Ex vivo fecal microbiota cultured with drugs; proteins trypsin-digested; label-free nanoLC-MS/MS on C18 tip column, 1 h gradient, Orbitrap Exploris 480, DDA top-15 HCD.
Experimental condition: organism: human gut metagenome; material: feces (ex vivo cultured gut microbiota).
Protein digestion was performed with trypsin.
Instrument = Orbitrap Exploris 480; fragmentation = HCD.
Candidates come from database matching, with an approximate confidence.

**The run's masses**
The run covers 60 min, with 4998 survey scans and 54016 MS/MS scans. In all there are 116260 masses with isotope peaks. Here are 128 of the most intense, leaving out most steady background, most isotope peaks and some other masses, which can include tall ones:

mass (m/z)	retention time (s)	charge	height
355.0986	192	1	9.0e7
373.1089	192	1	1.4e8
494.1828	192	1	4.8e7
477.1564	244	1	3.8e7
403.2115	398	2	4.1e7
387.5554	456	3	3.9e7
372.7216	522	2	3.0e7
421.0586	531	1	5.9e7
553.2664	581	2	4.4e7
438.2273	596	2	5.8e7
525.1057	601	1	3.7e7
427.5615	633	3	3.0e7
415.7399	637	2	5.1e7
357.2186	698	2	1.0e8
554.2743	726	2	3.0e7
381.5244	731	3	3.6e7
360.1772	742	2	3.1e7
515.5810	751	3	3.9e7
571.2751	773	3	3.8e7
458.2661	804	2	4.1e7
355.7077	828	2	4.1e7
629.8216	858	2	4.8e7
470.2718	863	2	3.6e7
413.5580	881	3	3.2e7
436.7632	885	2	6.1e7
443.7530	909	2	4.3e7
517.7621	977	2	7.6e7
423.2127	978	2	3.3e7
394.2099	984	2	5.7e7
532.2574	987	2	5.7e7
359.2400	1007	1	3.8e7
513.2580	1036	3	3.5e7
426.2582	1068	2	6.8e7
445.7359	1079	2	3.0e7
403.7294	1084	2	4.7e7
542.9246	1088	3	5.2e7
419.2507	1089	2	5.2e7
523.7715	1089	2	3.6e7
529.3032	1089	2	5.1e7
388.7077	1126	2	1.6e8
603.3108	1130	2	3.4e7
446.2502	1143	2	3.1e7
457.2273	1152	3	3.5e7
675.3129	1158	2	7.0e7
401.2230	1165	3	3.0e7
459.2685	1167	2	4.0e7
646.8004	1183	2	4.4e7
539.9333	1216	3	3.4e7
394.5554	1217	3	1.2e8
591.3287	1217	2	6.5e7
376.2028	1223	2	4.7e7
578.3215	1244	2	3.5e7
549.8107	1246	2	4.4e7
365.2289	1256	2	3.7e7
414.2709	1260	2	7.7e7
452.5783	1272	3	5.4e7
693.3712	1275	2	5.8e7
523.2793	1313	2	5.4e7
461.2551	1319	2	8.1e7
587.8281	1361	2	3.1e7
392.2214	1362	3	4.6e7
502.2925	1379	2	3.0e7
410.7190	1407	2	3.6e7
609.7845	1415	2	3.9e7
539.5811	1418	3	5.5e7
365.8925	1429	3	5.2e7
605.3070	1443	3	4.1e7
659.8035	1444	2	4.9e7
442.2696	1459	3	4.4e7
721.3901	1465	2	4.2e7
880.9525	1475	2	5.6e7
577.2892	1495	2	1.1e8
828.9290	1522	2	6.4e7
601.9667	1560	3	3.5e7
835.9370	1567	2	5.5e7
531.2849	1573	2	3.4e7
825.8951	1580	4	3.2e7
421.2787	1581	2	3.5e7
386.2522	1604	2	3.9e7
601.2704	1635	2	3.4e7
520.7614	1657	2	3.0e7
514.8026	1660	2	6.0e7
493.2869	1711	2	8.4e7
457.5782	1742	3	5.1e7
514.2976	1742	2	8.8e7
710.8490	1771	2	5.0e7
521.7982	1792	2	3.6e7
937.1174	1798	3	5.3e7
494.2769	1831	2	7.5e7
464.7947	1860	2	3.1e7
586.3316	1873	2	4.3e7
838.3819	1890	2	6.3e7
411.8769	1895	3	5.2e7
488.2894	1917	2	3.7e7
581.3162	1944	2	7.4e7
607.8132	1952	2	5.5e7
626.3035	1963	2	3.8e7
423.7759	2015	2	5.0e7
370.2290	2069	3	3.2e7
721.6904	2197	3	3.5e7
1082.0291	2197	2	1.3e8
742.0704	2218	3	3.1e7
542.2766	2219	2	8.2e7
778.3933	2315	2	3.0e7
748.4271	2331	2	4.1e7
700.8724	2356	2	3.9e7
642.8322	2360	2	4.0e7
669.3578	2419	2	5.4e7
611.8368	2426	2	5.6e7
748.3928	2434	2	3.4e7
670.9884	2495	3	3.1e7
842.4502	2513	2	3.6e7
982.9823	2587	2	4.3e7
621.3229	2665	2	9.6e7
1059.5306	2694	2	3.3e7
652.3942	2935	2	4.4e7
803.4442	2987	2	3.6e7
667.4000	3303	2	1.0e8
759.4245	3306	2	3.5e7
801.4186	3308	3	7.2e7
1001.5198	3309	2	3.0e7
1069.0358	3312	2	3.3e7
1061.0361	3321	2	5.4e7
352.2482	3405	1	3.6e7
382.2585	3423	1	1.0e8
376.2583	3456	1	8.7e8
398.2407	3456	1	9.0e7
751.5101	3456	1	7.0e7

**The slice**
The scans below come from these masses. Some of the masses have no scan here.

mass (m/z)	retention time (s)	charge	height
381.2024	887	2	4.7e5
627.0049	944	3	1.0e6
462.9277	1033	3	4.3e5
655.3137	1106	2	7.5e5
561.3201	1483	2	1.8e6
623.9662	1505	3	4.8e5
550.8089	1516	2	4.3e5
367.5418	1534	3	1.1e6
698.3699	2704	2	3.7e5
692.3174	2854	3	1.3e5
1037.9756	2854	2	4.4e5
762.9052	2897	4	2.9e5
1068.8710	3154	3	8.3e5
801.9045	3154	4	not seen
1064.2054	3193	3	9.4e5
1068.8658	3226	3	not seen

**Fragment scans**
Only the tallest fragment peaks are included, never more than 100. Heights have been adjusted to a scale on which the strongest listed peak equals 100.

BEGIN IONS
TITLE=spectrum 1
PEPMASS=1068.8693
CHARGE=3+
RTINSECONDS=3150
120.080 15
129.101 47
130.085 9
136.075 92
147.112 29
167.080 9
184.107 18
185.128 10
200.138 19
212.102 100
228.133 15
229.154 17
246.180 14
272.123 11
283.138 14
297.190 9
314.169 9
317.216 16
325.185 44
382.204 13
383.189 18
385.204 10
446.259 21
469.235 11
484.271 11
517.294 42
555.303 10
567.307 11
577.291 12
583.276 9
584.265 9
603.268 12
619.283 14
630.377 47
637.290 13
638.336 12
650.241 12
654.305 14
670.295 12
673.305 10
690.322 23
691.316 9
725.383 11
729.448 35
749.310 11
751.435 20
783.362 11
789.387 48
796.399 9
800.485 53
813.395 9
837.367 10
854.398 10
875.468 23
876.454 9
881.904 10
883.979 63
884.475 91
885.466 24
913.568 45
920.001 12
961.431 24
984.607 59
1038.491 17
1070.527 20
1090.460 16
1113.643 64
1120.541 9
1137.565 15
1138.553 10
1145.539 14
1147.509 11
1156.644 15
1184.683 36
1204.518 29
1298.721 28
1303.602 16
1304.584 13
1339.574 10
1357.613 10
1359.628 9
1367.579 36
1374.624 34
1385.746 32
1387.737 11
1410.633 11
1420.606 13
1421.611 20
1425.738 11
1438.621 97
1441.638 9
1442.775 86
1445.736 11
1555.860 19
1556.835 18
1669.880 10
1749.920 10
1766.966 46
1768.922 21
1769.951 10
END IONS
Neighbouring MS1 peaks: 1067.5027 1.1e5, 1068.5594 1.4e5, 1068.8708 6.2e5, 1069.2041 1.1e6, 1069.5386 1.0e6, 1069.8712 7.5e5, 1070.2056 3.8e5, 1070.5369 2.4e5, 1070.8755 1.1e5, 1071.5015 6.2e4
Proposed peptide: AKGM(ox)NTAVGDEGGYAPNLGSNAEALAVIAEAVK
Confidence: uncertain, 60%
Close rivals: SKGMNTAVGDEGGYAPNLGSNAEALAVIAEAVK - outside chance, 25%; GK(me)GM(ox)NTAVGDEGGYAPNLGSNAEALAVIAEAVK - outside chance, 5%
More than one peptide fits the precursor and some of the fragments.
Ions assigned for the leading candidate: 120.080 = b3-H2O²⁺, 129.101 = y1-H2O, 130.085 = y1-NH3, 136.075 = imm(Y), 147.112 = y1, 184.107 = int PN-CO, 185.128 = int AL, 200.138 = b2, 212.102 = int PN, 228.133 = int NL, 229.154 = y2-NH3, 246.180 = y2, 272.123 = int VGD, 283.138 = int APN, 314.169 = int EAL, 317.216 = y3, 325.185 = int PNL, 382.204 = int PNLG, 385.204 = int AEAL, 446.259 = y4, 469.235 = int PNLGS, 517.294 = y5, 583.276 = int PNLGSN, 619.283 = b6, 630.377 = y6, 690.322 = b7, 729.448 = y7, 789.387 = b8, 800.485 = y8, 875.468 = y18-NH3²⁺, 881.904 = b18²⁺, 883.979 = y18²⁺, 884.475 = y18²⁺ isotope, 913.568 = y9, 961.431 = b10, 984.607 = y10, 1113.643 = y11, 1147.509 = b12, 1184.683 = y12, 1204.518 = b13, 1298.721 = y13, 1367.579 = b14, 1374.624 = b15-CH4SO, 1385.746 = y14, 1420.606 = b15-H2O, 1421.611 = b15-H2O isotope, 1425.738 = y15-NH3, 1438.621 = b15, 1442.775 = y15, 1555.860 = y16, 1749.920 = y18-NH3, 1766.966 = y18

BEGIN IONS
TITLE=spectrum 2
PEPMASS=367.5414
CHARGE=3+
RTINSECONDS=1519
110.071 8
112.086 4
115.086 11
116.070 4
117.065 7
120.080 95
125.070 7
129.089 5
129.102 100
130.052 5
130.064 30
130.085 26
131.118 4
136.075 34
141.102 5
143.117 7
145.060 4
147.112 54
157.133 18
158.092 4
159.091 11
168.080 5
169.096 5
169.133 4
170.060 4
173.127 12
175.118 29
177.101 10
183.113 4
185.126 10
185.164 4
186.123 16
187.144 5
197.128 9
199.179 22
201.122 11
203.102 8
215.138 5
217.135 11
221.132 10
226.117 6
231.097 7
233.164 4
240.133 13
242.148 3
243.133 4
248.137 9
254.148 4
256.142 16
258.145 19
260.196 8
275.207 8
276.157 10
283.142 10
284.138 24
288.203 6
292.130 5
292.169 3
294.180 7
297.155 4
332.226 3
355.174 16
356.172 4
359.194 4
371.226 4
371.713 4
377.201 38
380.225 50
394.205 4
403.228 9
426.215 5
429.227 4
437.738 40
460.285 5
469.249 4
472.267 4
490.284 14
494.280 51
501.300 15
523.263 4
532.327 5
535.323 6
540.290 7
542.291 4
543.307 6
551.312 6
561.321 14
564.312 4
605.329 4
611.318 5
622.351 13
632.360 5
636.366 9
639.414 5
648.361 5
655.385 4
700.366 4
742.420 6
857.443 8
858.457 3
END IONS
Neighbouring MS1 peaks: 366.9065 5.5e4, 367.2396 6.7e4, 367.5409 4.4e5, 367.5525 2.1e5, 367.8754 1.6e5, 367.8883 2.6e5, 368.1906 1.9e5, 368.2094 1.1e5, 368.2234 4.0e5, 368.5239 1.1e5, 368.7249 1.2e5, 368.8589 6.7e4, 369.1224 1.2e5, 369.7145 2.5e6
Proposed peptide: GKPWAALTEK
Confidence: secure, 99%
Ions assigned: 129.102 = y1-H2O, 130.085 = y1-NH3, 147.112 = y1, 159.091 = imm(W), 169.096 = b2-NH3, 186.123 = b2, 258.145 = y2-H2O, 276.157 = y2, 355.174 = int PWA, 359.194 = y3-H2O, 377.201 = y3, 469.249 = b4, 490.284 = y4, 523.263 = b5-NH3, 540.290 = b5, 543.307 = y5-H2O, 561.321 = y5, 632.360 = y6

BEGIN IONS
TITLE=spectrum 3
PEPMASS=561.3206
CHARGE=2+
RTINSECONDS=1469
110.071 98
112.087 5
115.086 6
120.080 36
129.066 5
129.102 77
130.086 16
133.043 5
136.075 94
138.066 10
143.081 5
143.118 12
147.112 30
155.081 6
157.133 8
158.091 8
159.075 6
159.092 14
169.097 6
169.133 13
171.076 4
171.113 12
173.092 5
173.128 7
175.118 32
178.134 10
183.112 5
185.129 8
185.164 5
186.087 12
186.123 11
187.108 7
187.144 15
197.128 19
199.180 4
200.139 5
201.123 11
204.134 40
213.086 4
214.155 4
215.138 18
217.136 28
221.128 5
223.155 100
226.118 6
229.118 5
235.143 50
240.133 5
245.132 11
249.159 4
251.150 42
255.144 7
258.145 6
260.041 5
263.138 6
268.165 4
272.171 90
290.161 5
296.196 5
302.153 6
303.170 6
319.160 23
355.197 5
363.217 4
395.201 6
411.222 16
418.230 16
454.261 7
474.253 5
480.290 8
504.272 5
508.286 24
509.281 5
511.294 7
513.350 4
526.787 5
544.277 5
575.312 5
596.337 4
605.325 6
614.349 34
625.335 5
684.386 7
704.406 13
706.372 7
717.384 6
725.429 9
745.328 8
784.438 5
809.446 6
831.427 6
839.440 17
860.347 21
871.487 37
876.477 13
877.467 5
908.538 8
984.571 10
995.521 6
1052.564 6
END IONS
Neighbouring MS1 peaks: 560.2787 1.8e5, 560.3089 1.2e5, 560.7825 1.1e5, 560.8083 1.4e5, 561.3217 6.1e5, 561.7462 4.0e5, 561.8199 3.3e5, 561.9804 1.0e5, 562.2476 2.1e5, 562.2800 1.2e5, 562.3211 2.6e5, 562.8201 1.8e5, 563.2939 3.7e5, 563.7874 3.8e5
Proposed peptide: HISGLPVVDGK
Confidence: secure, 99%
Ions assigned: 110.071 = imm(H), 129.102 = y1-H2O, 130.086 = y1-NH3, 147.112 = y1, 186.123 = y2-H2O, 187.108 = y2-NH3, 204.134 = y2, 223.155 = a2, 240.133 = int ISG-H2O, 251.150 = b2, 258.145 = int ISG, 268.165 = int GLP, 296.196 = int PVV, 303.170 = b6²⁺, 319.160 = y3, 355.197 = int SGLP, 395.201 = b4, 411.222 = int PVVD, 418.230 = y4, 480.290 = a5, 508.286 = b5, 596.337 = y6-H2O, 614.349 = y6, 704.406 = b7, 871.487 = y9, 984.571 = y10

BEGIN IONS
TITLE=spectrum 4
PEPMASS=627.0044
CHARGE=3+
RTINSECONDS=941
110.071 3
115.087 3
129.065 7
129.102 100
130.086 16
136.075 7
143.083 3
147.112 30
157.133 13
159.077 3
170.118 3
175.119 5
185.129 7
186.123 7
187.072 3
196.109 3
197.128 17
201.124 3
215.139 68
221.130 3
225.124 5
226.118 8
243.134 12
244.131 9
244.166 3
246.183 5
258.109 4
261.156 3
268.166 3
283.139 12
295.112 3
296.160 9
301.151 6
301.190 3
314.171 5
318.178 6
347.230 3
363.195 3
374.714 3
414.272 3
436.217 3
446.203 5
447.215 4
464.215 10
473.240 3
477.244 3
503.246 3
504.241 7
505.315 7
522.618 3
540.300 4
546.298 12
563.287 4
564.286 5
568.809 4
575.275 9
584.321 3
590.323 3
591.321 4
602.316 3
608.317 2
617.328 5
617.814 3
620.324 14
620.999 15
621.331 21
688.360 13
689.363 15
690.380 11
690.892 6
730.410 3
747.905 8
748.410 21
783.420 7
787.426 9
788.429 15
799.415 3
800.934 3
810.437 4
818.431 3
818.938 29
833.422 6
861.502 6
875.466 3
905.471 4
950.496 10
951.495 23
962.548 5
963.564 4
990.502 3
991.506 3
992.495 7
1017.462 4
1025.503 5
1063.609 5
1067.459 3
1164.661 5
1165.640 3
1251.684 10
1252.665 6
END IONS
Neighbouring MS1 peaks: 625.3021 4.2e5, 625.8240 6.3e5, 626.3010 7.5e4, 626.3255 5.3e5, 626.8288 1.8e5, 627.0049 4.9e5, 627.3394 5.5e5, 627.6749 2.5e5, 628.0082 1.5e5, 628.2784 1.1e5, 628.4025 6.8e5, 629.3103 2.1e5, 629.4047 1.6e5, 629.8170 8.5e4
Proposed peptide: EIAADKSTTTLKDGTTVK
Confidence: secure, 99%
Ions assigned: 129.102 = y1-H2O, 130.086 = y1-NH3, 147.112 = y1, 215.139 = a2, 225.124 = b2-H2O, 243.134 = b2, 246.183 = y2, 258.109 = int AAD, 296.160 = b3-H2O, 314.171 = b3, 347.230 = y3, 374.714 = y7²⁺, 522.618 = y15³⁺, 546.298 = y16³⁺, 602.316 = y6-H2O, 617.328 = y12-H2O²⁺, 620.324 = y6, 620.999 = parent-H2O³⁺, 621.331 = parent-NH3³⁺, 690.380 = y13²⁺, 730.410 = y7-H2O, 747.905 = y14²⁺, 748.410 = y7, 783.420 = y15²⁺, 810.437 = y16-NH3²⁺, 818.938 = y16²⁺, 861.502 = y8, 962.548 = y9, 1063.609 = y10, 1164.661 = y11, 1251.684 = y12
Probable co-eluting peptide: DGKYVLAGEGNK, 2+, precursor 625.82. Ions: 261.156 = y2, 301.151 = b3, 318.178 = y3, 464.215 = b4, 504.241 = y5, 563.287 = b5, 575.275 = y6, 688.360 = y7, 787.426 = y8, 950.496 = y9

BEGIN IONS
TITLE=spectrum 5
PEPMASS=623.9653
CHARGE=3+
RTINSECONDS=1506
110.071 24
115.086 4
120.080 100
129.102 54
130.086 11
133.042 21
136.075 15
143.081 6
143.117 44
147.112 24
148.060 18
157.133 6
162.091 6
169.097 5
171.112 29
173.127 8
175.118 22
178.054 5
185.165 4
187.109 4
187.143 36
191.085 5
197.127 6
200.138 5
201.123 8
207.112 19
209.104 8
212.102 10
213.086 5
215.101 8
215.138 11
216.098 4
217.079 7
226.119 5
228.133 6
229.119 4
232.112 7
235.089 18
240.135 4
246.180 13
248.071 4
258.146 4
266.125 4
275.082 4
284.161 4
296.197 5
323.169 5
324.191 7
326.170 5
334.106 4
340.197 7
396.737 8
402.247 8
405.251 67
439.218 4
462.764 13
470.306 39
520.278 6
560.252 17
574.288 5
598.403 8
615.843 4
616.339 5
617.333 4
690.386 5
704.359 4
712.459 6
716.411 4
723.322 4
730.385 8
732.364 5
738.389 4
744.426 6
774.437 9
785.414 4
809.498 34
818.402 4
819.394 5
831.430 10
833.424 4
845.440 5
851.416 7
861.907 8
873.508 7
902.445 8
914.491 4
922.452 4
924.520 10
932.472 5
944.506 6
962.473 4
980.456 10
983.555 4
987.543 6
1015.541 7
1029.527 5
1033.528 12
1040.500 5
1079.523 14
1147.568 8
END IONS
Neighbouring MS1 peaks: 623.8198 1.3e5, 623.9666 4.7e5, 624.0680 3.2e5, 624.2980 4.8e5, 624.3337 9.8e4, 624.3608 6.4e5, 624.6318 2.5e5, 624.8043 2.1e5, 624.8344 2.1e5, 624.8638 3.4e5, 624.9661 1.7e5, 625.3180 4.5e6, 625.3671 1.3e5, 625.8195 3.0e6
Proposed peptide: FSC(cam)NTIC(cam)DKDGNVIVK
Confidence: secure, 99%
Ions assigned: 120.080 = imm(F), 129.102 = y1-H2O, 130.086 = y1-NH3, 133.042 = imm(C(cam)), 147.112 = y1, 207.112 = a2, 246.180 = y2, 574.288 = y10²⁺, 723.322 = b6, 738.389 = y13²⁺, 744.426 = y7, 818.402 = y14²⁺, 861.907 = y15²⁺, 987.543 = y9, 1147.568 = y10

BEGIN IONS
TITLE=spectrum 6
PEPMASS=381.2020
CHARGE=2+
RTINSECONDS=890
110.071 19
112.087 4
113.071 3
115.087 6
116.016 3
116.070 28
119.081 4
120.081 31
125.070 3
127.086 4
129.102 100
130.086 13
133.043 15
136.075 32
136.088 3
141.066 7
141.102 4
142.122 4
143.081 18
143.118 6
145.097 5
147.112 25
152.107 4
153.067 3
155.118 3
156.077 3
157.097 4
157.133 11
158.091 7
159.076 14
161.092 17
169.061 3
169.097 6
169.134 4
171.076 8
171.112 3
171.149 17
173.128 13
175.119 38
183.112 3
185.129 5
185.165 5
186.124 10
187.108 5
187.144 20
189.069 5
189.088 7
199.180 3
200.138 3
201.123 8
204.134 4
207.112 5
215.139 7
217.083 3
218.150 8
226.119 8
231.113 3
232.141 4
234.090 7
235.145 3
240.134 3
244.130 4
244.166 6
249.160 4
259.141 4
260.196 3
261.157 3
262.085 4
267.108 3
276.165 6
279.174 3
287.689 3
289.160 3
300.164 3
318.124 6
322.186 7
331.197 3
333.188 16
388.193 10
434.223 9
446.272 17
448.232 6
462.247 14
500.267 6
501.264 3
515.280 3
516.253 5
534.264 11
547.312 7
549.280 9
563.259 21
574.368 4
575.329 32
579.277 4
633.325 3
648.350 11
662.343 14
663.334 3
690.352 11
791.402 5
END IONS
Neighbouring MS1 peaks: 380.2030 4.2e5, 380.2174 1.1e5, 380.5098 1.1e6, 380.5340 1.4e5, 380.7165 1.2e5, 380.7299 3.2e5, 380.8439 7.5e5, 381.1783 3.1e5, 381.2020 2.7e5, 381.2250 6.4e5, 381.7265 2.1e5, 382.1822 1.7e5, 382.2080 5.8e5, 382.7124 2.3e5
Proposed peptide: none found

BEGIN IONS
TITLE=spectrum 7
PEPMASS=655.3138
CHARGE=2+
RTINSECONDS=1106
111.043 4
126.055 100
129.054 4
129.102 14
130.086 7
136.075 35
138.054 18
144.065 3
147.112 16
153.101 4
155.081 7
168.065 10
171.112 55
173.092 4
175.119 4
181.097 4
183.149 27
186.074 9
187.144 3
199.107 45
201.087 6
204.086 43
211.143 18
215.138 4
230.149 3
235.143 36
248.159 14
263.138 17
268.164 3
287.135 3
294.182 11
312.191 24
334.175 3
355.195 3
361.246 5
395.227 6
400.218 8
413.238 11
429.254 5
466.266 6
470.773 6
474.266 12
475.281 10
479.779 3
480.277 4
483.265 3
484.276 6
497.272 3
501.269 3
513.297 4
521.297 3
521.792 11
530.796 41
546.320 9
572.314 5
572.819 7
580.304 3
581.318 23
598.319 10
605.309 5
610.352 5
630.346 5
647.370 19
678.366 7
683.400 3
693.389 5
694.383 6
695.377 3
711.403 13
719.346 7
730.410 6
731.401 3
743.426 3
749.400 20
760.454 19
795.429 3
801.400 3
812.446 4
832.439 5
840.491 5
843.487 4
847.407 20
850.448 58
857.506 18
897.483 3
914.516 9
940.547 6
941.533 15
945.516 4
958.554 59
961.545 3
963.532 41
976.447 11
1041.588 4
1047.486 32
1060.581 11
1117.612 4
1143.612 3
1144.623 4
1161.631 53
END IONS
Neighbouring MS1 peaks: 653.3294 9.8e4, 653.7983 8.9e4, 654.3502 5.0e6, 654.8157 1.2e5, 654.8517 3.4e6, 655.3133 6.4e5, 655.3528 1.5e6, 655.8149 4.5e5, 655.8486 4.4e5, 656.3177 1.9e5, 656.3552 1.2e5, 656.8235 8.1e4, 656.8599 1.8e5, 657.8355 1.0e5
Proposed peptide: YVAEGANMPTTR
Confidence: probable, 90%
Ions assigned: 136.075 = imm(Y), 175.119 = y1, 235.143 = a2, 263.138 = b2, 334.175 = b3, 474.266 = y4, 605.309 = y5, 719.346 = y6, 847.407 = y8, 976.447 = y9, 1047.486 = y10

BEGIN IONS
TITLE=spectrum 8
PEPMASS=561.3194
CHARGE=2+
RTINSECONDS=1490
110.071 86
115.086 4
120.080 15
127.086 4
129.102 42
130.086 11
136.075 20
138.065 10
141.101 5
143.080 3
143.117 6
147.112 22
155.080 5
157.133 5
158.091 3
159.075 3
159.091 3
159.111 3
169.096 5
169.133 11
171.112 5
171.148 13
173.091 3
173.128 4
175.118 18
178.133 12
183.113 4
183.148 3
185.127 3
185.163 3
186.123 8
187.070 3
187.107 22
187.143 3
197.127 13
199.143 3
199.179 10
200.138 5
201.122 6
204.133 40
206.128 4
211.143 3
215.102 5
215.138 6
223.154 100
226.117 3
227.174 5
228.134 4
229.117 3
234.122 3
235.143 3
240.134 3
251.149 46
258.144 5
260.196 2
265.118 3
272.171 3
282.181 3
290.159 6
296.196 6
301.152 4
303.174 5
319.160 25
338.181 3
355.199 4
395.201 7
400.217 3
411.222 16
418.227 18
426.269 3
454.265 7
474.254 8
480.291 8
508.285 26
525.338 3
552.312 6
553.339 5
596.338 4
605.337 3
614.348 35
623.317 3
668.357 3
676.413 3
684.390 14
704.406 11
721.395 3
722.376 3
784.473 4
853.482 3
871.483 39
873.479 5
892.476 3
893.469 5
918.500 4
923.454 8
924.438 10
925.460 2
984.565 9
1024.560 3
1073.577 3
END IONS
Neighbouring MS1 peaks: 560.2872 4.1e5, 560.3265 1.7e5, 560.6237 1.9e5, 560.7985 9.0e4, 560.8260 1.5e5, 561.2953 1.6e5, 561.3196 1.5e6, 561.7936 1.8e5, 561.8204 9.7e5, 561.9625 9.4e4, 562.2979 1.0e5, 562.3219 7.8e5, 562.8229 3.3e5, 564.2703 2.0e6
The same precursor as scan 3 and at about the same time. The peaks in common include that scan's b7, y1, y2, y3, y4, y6, y9 and y10.
Proposed peptide: HISGLPVVDGK
Confidence: secure, 99%
Ions assigned: 110.071 = imm(H), 129.102 = y1-H2O, 130.086 = y1-NH3, 143.117 = int GL-CO, 147.112 = y1, 169.133 = int PV-CO, 171.112 = int GL, 171.148 = int VV-CO, 173.128 = int IS-CO, 183.113 = int IS-H2O, 183.148 = int LP-CO, 186.123 = y2-H2O, 187.107 = y2-NH3, 197.127 = int PV, 199.143 = int VV, 201.122 = int IS, 204.133 = y2, 211.143 = int LP, 215.102 = int VD, 223.154 = a2, 240.134 = int ISG-H2O, 251.149 = b2, 258.144 = int ISG, 296.196 = int PVV, 301.152 = y3-H2O, 303.174 = b6²⁺, 319.160 = y3, 338.181 = b3, 395.201 = b4, 400.217 = y4-H2O, 411.222 = int PVVD, 418.227 = y4, 480.291 = a5, 508.285 = b5, 552.312 = parent-H2O²⁺, 596.338 = y6-H2O, 605.337 = b6, 614.348 = y6, 676.413 = a7, 704.406 = b7, 871.483 = y9, 918.500 = b9, 984.565 = y10

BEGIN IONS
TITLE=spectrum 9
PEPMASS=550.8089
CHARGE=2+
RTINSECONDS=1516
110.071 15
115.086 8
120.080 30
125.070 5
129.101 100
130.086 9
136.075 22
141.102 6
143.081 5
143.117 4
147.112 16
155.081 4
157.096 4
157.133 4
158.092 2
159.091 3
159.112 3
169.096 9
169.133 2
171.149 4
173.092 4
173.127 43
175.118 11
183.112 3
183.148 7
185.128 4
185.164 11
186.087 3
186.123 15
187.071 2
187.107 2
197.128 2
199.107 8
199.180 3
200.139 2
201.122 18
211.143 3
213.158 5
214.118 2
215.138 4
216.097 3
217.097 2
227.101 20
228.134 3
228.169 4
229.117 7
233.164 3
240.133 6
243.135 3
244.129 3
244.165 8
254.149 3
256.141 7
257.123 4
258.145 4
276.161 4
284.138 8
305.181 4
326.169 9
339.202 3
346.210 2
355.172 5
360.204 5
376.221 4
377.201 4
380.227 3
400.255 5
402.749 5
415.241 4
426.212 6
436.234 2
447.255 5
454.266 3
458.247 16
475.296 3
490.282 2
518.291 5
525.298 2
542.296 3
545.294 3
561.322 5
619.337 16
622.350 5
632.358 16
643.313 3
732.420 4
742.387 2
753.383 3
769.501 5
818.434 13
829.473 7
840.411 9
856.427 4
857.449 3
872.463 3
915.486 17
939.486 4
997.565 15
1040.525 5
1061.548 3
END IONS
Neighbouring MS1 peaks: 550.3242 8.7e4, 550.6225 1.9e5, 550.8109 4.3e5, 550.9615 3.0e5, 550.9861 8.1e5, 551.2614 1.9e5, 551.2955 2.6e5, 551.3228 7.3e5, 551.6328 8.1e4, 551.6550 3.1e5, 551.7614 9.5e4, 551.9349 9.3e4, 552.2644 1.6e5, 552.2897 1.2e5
The same neutral mass as scan 2, in a different charge state and at about the same time. Recurring here: scan 2's b2, y1, y3, y4, y5 and y6.
Proposed peptide: GKPWAALTEK
Confidence: secure, 99%
Ions assigned: 129.101 = y1-H2O, 130.086 = y1-NH3, 147.112 = y1, 159.091 = imm(W), 169.096 = b2-NH3, 186.123 = b2, 258.145 = y2-H2O, 377.201 = y3, 458.247 = y8²⁺, 490.282 = y4, 542.296 = parent-NH3²⁺, 561.322 = y5, 632.358 = y6, 818.434 = y7, 915.486 = y8

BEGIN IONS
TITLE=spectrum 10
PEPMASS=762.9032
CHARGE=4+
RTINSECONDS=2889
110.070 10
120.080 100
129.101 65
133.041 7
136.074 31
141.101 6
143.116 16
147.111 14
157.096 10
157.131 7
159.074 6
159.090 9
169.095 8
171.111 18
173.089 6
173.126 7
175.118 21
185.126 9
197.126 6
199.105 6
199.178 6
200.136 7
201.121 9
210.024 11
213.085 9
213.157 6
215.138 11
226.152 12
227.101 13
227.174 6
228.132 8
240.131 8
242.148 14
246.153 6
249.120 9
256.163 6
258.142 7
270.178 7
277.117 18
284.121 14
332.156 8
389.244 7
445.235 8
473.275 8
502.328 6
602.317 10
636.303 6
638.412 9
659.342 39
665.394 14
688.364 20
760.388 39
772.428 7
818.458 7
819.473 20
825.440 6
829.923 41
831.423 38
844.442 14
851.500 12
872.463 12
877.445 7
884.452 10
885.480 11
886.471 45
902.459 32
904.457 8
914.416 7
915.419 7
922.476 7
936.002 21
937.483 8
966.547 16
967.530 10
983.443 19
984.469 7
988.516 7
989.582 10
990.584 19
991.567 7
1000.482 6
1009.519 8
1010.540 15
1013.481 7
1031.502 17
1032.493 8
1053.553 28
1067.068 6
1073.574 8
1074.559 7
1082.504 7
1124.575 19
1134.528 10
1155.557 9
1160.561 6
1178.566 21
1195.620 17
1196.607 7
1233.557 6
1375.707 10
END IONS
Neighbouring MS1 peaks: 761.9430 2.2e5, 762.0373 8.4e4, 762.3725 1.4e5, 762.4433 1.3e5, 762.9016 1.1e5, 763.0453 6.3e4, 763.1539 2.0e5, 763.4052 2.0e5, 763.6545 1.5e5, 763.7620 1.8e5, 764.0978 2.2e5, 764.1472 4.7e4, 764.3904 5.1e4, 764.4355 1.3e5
Proposed peptide: PKVTVLPHETLC(cam)PEGLVFEAATGENLAR
Confidence: secure, 99%
Ions assigned: 110.070 = imm(H), 120.080 = imm(F), 133.041 = imm(C(cam)), 175.118 = y1, 226.152 = b2, 246.153 = y2, 284.121 = int PEG, 473.275 = y4, 602.317 = y5, 638.412 = b6, 659.342 = y6, 688.364 = b12²⁺, 760.388 = y7, 829.923 = b15²⁺, 831.423 = y8, 877.445 = b16-H2O²⁺, 884.452 = y9-H2O, 886.471 = b16²⁺, 902.459 = y9, 936.002 = b17²⁺, 1009.519 = b18²⁺, 1013.481 = y10-H2O, 1031.502 = y10, 1160.561 = y11-H2O, 1178.566 = y11, 1195.620 = b22²⁺, 1375.707 = b12
Probable co-eluting peptide: GVIGFKPGPLQAASDSVYITLR, 3+, precursor 763.76. Ions: 157.096 = b2, 270.178 = b3, 389.244 = y3, 502.328 = y4, 665.394 = y5, 1124.575 = y10

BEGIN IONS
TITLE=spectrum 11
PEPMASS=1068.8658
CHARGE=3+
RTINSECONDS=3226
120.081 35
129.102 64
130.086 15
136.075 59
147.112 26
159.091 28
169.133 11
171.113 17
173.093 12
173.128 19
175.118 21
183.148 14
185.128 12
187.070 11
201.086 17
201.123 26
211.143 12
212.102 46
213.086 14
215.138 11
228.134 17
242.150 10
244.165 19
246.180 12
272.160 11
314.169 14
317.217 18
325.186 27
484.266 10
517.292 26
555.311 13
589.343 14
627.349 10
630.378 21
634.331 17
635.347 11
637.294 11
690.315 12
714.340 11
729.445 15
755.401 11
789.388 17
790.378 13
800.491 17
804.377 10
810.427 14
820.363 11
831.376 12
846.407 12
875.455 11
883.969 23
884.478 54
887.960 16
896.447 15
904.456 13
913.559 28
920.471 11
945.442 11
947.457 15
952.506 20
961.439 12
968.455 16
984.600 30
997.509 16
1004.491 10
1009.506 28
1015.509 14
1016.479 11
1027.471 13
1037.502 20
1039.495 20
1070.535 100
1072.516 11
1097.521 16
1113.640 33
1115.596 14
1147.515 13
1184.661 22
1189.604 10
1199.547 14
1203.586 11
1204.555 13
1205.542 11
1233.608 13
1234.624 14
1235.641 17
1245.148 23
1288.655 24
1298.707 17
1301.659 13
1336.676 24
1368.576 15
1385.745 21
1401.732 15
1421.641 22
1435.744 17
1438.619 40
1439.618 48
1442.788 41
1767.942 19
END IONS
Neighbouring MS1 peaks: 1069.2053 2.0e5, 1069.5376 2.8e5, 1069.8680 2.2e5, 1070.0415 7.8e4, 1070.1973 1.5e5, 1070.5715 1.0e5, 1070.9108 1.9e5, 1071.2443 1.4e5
Proposed peptide: SKGMNTAVGDEGGYAPNLGSNAEALAVIAEAVK
Confidence: uncertain, 50%
Close rivals: AKGM(ox)NTAVGDEGGYAPNLGSNAEALAVIAEAVK - outside chance, 35%
More than one peptide fits the precursor and some of the fragments.
Ions assigned for the leading candidate: 129.102 = y1-H2O, 130.086 = y1-NH3, 136.075 = imm(Y), 147.112 = y1, 228.134 = int AVG, 246.180 = y2, 272.160 = int TAV, 314.169 = int EAL, 317.217 = y3, 325.186 = int PNL, 517.292 = y5, 630.378 = y6, 690.315 = b7, 729.445 = y7, 789.388 = b8, 800.491 = y8, 846.407 = b9, 875.455 = y18-NH3²⁺, 883.969 = y18²⁺, 913.559 = y9, 961.439 = b10, 984.600 = y10, 1113.640 = y11, 1147.515 = b12, 1184.661 = y12, 1298.707 = y13, 1385.745 = y14, 1438.619 = b15, 1439.618 = b15 isotope, 1442.788 = y15

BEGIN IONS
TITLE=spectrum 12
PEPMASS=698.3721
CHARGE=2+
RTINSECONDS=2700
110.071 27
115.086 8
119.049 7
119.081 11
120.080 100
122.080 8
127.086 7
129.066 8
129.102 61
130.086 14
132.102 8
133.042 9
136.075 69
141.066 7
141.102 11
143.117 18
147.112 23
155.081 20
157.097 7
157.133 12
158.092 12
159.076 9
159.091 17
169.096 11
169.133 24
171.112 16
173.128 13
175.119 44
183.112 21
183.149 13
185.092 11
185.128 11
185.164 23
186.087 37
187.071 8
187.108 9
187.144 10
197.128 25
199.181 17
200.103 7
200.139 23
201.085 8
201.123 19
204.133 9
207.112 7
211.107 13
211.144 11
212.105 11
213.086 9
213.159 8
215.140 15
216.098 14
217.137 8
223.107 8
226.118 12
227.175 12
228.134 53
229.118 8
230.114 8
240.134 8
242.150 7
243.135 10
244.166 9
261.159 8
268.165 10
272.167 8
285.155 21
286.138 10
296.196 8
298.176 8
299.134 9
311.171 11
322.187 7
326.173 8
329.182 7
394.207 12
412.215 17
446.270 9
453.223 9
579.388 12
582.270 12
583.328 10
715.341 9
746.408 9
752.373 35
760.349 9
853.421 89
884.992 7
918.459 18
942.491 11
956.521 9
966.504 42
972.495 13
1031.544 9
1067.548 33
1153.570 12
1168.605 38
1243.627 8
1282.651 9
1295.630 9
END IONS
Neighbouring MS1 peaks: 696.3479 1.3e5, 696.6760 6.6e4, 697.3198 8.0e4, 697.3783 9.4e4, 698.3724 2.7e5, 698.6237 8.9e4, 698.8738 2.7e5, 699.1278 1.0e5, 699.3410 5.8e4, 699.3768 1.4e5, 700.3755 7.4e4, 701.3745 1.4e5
Proposed peptide: LNTTITGLEMFR
Confidence: secure, 99%
Ions assigned: 120.080 = imm(F), 158.092 = y1-NH3, 175.119 = y1, 200.139 = a2, 211.107 = b2-NH3, 228.134 = b2, 311.171 = b3-H2O, 322.187 = y2, 329.182 = b3, 412.215 = b4-H2O, 453.223 = y3, 582.270 = y4, 752.373 = y6, 853.421 = y7, 966.504 = y8, 1067.548 = y9, 1168.605 = y10, 1282.651 = y11

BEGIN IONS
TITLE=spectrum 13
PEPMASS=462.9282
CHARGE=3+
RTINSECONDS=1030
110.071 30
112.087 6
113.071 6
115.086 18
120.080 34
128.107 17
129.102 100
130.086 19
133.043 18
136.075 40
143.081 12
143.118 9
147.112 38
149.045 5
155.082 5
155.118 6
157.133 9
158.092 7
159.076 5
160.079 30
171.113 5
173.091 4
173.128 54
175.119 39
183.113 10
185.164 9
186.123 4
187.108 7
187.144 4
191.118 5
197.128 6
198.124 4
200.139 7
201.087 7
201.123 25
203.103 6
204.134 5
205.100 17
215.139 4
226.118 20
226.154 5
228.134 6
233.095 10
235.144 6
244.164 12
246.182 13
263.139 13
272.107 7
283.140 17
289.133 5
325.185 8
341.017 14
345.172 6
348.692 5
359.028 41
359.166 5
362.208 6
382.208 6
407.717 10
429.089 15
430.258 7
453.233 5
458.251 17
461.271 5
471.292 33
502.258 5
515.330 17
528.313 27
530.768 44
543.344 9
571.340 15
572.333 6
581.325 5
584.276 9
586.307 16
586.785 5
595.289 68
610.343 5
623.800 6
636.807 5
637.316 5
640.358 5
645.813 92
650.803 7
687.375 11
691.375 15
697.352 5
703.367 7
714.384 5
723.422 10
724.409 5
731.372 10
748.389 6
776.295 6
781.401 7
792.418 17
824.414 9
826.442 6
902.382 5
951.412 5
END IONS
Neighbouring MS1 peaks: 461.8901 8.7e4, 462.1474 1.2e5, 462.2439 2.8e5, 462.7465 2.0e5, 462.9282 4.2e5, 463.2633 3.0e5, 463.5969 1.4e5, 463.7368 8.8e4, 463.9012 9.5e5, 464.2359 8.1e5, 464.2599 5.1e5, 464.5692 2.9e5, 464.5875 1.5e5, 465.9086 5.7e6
Proposed peptide: RGMILC(cam)KPGQVK
Confidence: probable, 90%
Ions assigned: 112.087 = imm(R-NH3), 129.102 = y1-H2O, 130.086 = y1-NH3, 133.043 = imm(C(cam)), 147.112 = y1, 173.091 = b3²⁺, 246.182 = y2, 345.172 = b3, 430.258 = a4, 458.251 = b4, 528.313 = y5, 543.344 = a5, 571.340 = b5, 731.372 = b6

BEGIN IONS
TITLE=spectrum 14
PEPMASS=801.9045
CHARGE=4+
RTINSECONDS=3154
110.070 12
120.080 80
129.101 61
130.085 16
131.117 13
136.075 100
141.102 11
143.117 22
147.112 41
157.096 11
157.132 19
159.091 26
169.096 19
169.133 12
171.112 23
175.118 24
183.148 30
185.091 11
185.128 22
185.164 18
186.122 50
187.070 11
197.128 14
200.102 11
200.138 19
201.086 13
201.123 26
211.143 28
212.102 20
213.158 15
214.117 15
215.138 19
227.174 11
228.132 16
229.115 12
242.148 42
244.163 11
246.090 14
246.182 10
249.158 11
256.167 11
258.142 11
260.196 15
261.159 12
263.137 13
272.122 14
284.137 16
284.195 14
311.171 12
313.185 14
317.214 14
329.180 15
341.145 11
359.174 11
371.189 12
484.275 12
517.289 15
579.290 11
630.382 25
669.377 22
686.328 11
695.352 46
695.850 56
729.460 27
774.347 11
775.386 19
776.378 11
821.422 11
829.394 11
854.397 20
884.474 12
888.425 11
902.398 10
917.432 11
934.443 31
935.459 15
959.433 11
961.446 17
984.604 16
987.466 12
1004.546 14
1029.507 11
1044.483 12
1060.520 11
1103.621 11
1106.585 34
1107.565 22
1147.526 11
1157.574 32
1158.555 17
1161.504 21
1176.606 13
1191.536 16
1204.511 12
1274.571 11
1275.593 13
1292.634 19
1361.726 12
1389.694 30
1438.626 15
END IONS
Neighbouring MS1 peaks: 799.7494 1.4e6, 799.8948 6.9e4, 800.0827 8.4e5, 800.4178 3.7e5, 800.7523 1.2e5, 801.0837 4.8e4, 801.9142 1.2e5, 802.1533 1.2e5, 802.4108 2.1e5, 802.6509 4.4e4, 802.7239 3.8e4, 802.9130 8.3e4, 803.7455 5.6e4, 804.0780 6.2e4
Proposed peptide: GKGM(ox)NTAVGD(me)EGGYAPNLGSNAEALAVIAEAVK
Confidence: outside chance, 20%
Close rivals: AKGM(ox)NTAVGDEGGYAPNLGSNAEALAVIAEAVK - outside chance, 15%
Ions assigned for the leading candidate: 129.101 = y1-H2O, 130.085 = y1-NH3, 136.075 = imm(Y), 147.112 = y1, 169.096 = b2-NH3, 186.122 = b2, 228.132 = int AVG, 246.182 = y2, 256.167 = int ALA, 258.142 = int LGS, 272.122 = int AEA, 284.195 = int LAV, 317.214 = y3, 329.180 = int TAVG, 371.189 = int AEAV, 517.289 = y5, 630.382 = y6, 729.460 = y7, 775.386 = b8, 961.446 = b10, 984.604 = y10, 1147.526 = b12, 1204.511 = b13, 1438.626 = b15

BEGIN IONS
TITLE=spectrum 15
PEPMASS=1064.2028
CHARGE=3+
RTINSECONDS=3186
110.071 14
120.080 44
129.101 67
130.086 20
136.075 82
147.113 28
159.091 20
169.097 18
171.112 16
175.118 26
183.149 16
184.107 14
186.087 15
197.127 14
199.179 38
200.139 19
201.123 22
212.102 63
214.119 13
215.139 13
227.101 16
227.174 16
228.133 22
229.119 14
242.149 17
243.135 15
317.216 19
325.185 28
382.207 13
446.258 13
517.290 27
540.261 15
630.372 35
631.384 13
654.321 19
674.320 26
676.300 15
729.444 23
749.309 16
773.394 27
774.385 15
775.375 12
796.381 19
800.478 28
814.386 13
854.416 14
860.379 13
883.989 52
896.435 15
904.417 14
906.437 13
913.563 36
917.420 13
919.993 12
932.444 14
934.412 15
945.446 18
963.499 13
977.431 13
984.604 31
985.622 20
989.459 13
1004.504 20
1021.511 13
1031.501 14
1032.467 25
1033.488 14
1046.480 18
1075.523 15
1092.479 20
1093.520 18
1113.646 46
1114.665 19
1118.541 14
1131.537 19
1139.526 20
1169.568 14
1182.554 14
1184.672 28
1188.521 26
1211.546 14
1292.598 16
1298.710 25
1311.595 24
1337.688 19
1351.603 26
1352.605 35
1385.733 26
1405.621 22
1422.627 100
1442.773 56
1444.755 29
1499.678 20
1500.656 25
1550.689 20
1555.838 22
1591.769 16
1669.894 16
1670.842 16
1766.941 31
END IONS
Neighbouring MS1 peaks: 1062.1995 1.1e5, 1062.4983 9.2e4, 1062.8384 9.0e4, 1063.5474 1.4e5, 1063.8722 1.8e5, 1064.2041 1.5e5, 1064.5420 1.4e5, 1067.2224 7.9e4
Proposed peptide: GKGM(ox)NTAVGDEGGYAPNLGSNAEALAVIAEAVK
Confidence: probable, 90%
Ions assigned: 129.101 = y1-H2O, 130.086 = y1-NH3, 136.075 = imm(Y), 147.113 = y1, 169.097 = b2-NH3, 228.133 = int AVG, 317.216 = y3, 325.185 = int PNL, 382.207 = int PNLG, 446.258 = y4, 517.290 = y5, 630.372 = y6, 676.300 = b7, 729.444 = y7, 775.375 = b8, 800.478 = y8, 814.386 = b9-H2O, 883.989 = y18²⁺, 913.563 = y9, 984.604 = y10, 1113.646 = y11, 1139.526 = b24²⁺, 1184.672 = y12, 1298.710 = y13, 1385.733 = y14, 1442.773 = y15, 1555.838 = y16, 1669.894 = y17, 1766.941 = y18

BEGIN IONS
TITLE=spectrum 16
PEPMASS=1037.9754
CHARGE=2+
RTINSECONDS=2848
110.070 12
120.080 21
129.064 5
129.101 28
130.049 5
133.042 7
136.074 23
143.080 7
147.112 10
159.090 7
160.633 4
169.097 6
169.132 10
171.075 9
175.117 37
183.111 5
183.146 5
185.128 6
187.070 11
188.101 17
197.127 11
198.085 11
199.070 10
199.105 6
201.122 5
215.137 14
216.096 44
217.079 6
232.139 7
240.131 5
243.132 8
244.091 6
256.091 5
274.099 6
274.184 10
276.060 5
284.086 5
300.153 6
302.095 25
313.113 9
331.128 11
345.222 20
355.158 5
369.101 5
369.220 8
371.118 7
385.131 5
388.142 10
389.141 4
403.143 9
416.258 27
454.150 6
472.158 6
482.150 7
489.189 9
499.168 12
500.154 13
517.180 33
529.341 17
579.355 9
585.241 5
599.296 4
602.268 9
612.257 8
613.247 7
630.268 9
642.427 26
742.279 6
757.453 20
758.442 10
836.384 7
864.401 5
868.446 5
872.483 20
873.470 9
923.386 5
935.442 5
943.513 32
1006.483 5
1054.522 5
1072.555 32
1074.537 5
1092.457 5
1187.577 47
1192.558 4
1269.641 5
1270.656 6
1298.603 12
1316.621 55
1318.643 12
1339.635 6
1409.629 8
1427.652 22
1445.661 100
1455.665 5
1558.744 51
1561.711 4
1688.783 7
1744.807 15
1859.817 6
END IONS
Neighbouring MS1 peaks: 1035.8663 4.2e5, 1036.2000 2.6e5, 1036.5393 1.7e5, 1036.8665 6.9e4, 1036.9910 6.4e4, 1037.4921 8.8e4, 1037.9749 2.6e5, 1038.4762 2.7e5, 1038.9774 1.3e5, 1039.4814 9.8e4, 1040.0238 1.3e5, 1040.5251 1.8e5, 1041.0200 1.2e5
Proposed peptide: NTDGEIEEDEADDLLAAVR
Confidence: secure, 99%
Ions assigned: 143.080 = int AA, 175.117 = y1, 185.128 = int LA, 187.070 = int GE, 188.101 = a2, 198.085 = b2-H2O, 199.070 = b2-NH3, 215.137 = int EI-CO, 216.096 = b2, 217.079 = int TD, 243.132 = int EI, 256.091 = int TDG-H2O, 274.099 = int TDG, 274.184 = y2, 284.086 = int DGE-H2O, 300.153 = int GEI, 302.095 = int DGE, 313.113 = b3-H2O, 345.222 = y3, 371.118 = b4-NH3, 388.142 = b4, 403.143 = int TDGE, 416.258 = y4, 489.189 = a5, 500.154 = b5-NH3, 517.180 = b5, 529.341 = y5, 612.257 = b6-H2O, 630.268 = b6, 642.427 = y6, 742.279 = b7-NH3, 757.453 = y7, 864.401 = y16-NH3²⁺, 872.483 = y8, 943.513 = y9, 1072.555 = y10, 1187.577 = y11, 1298.603 = y12-H2O, 1316.621 = y12, 1427.652 = y13-H2O, 1445.661 = y13, 1558.744 = y14, 1744.807 = y16

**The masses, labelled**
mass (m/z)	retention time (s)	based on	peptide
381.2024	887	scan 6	no label
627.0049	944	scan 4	EIAADKSTTTLKDGTTVK
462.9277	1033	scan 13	RGMILC(cam)KPGQVK
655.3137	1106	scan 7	YVAEGANMPTTR
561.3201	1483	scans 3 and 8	HISGLPVVDGK
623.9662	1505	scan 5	FSC(cam)NTIC(cam)DKDGNVIVK
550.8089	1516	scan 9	GKPWAALTEK
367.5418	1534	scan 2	GKPWAALTEK
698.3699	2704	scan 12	LNTTITGLEMFR
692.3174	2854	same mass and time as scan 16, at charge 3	NTDGEIEEDEADDLLAAVR
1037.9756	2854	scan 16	NTDGEIEEDEADDLLAAVR
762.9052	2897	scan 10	PKVTVLPHETLC(cam)PEGLVFEAATGENLAR
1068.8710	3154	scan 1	AKGM(ox)NTAVGDEGGYAPNLGSNAEALAVIAEAVK (uncertain)
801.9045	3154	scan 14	GKGM(ox)NTAVGD(me)EGGYAPNLGSNAEALAVIAEAVK (only a guess)
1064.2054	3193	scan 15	GKGM(ox)NTAVGDEGGYAPNLGSNAEALAVIAEAVK
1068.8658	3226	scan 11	SKGMNTAVGDEGGYAPNLGSNAEALAVIAEAVK (only a guess)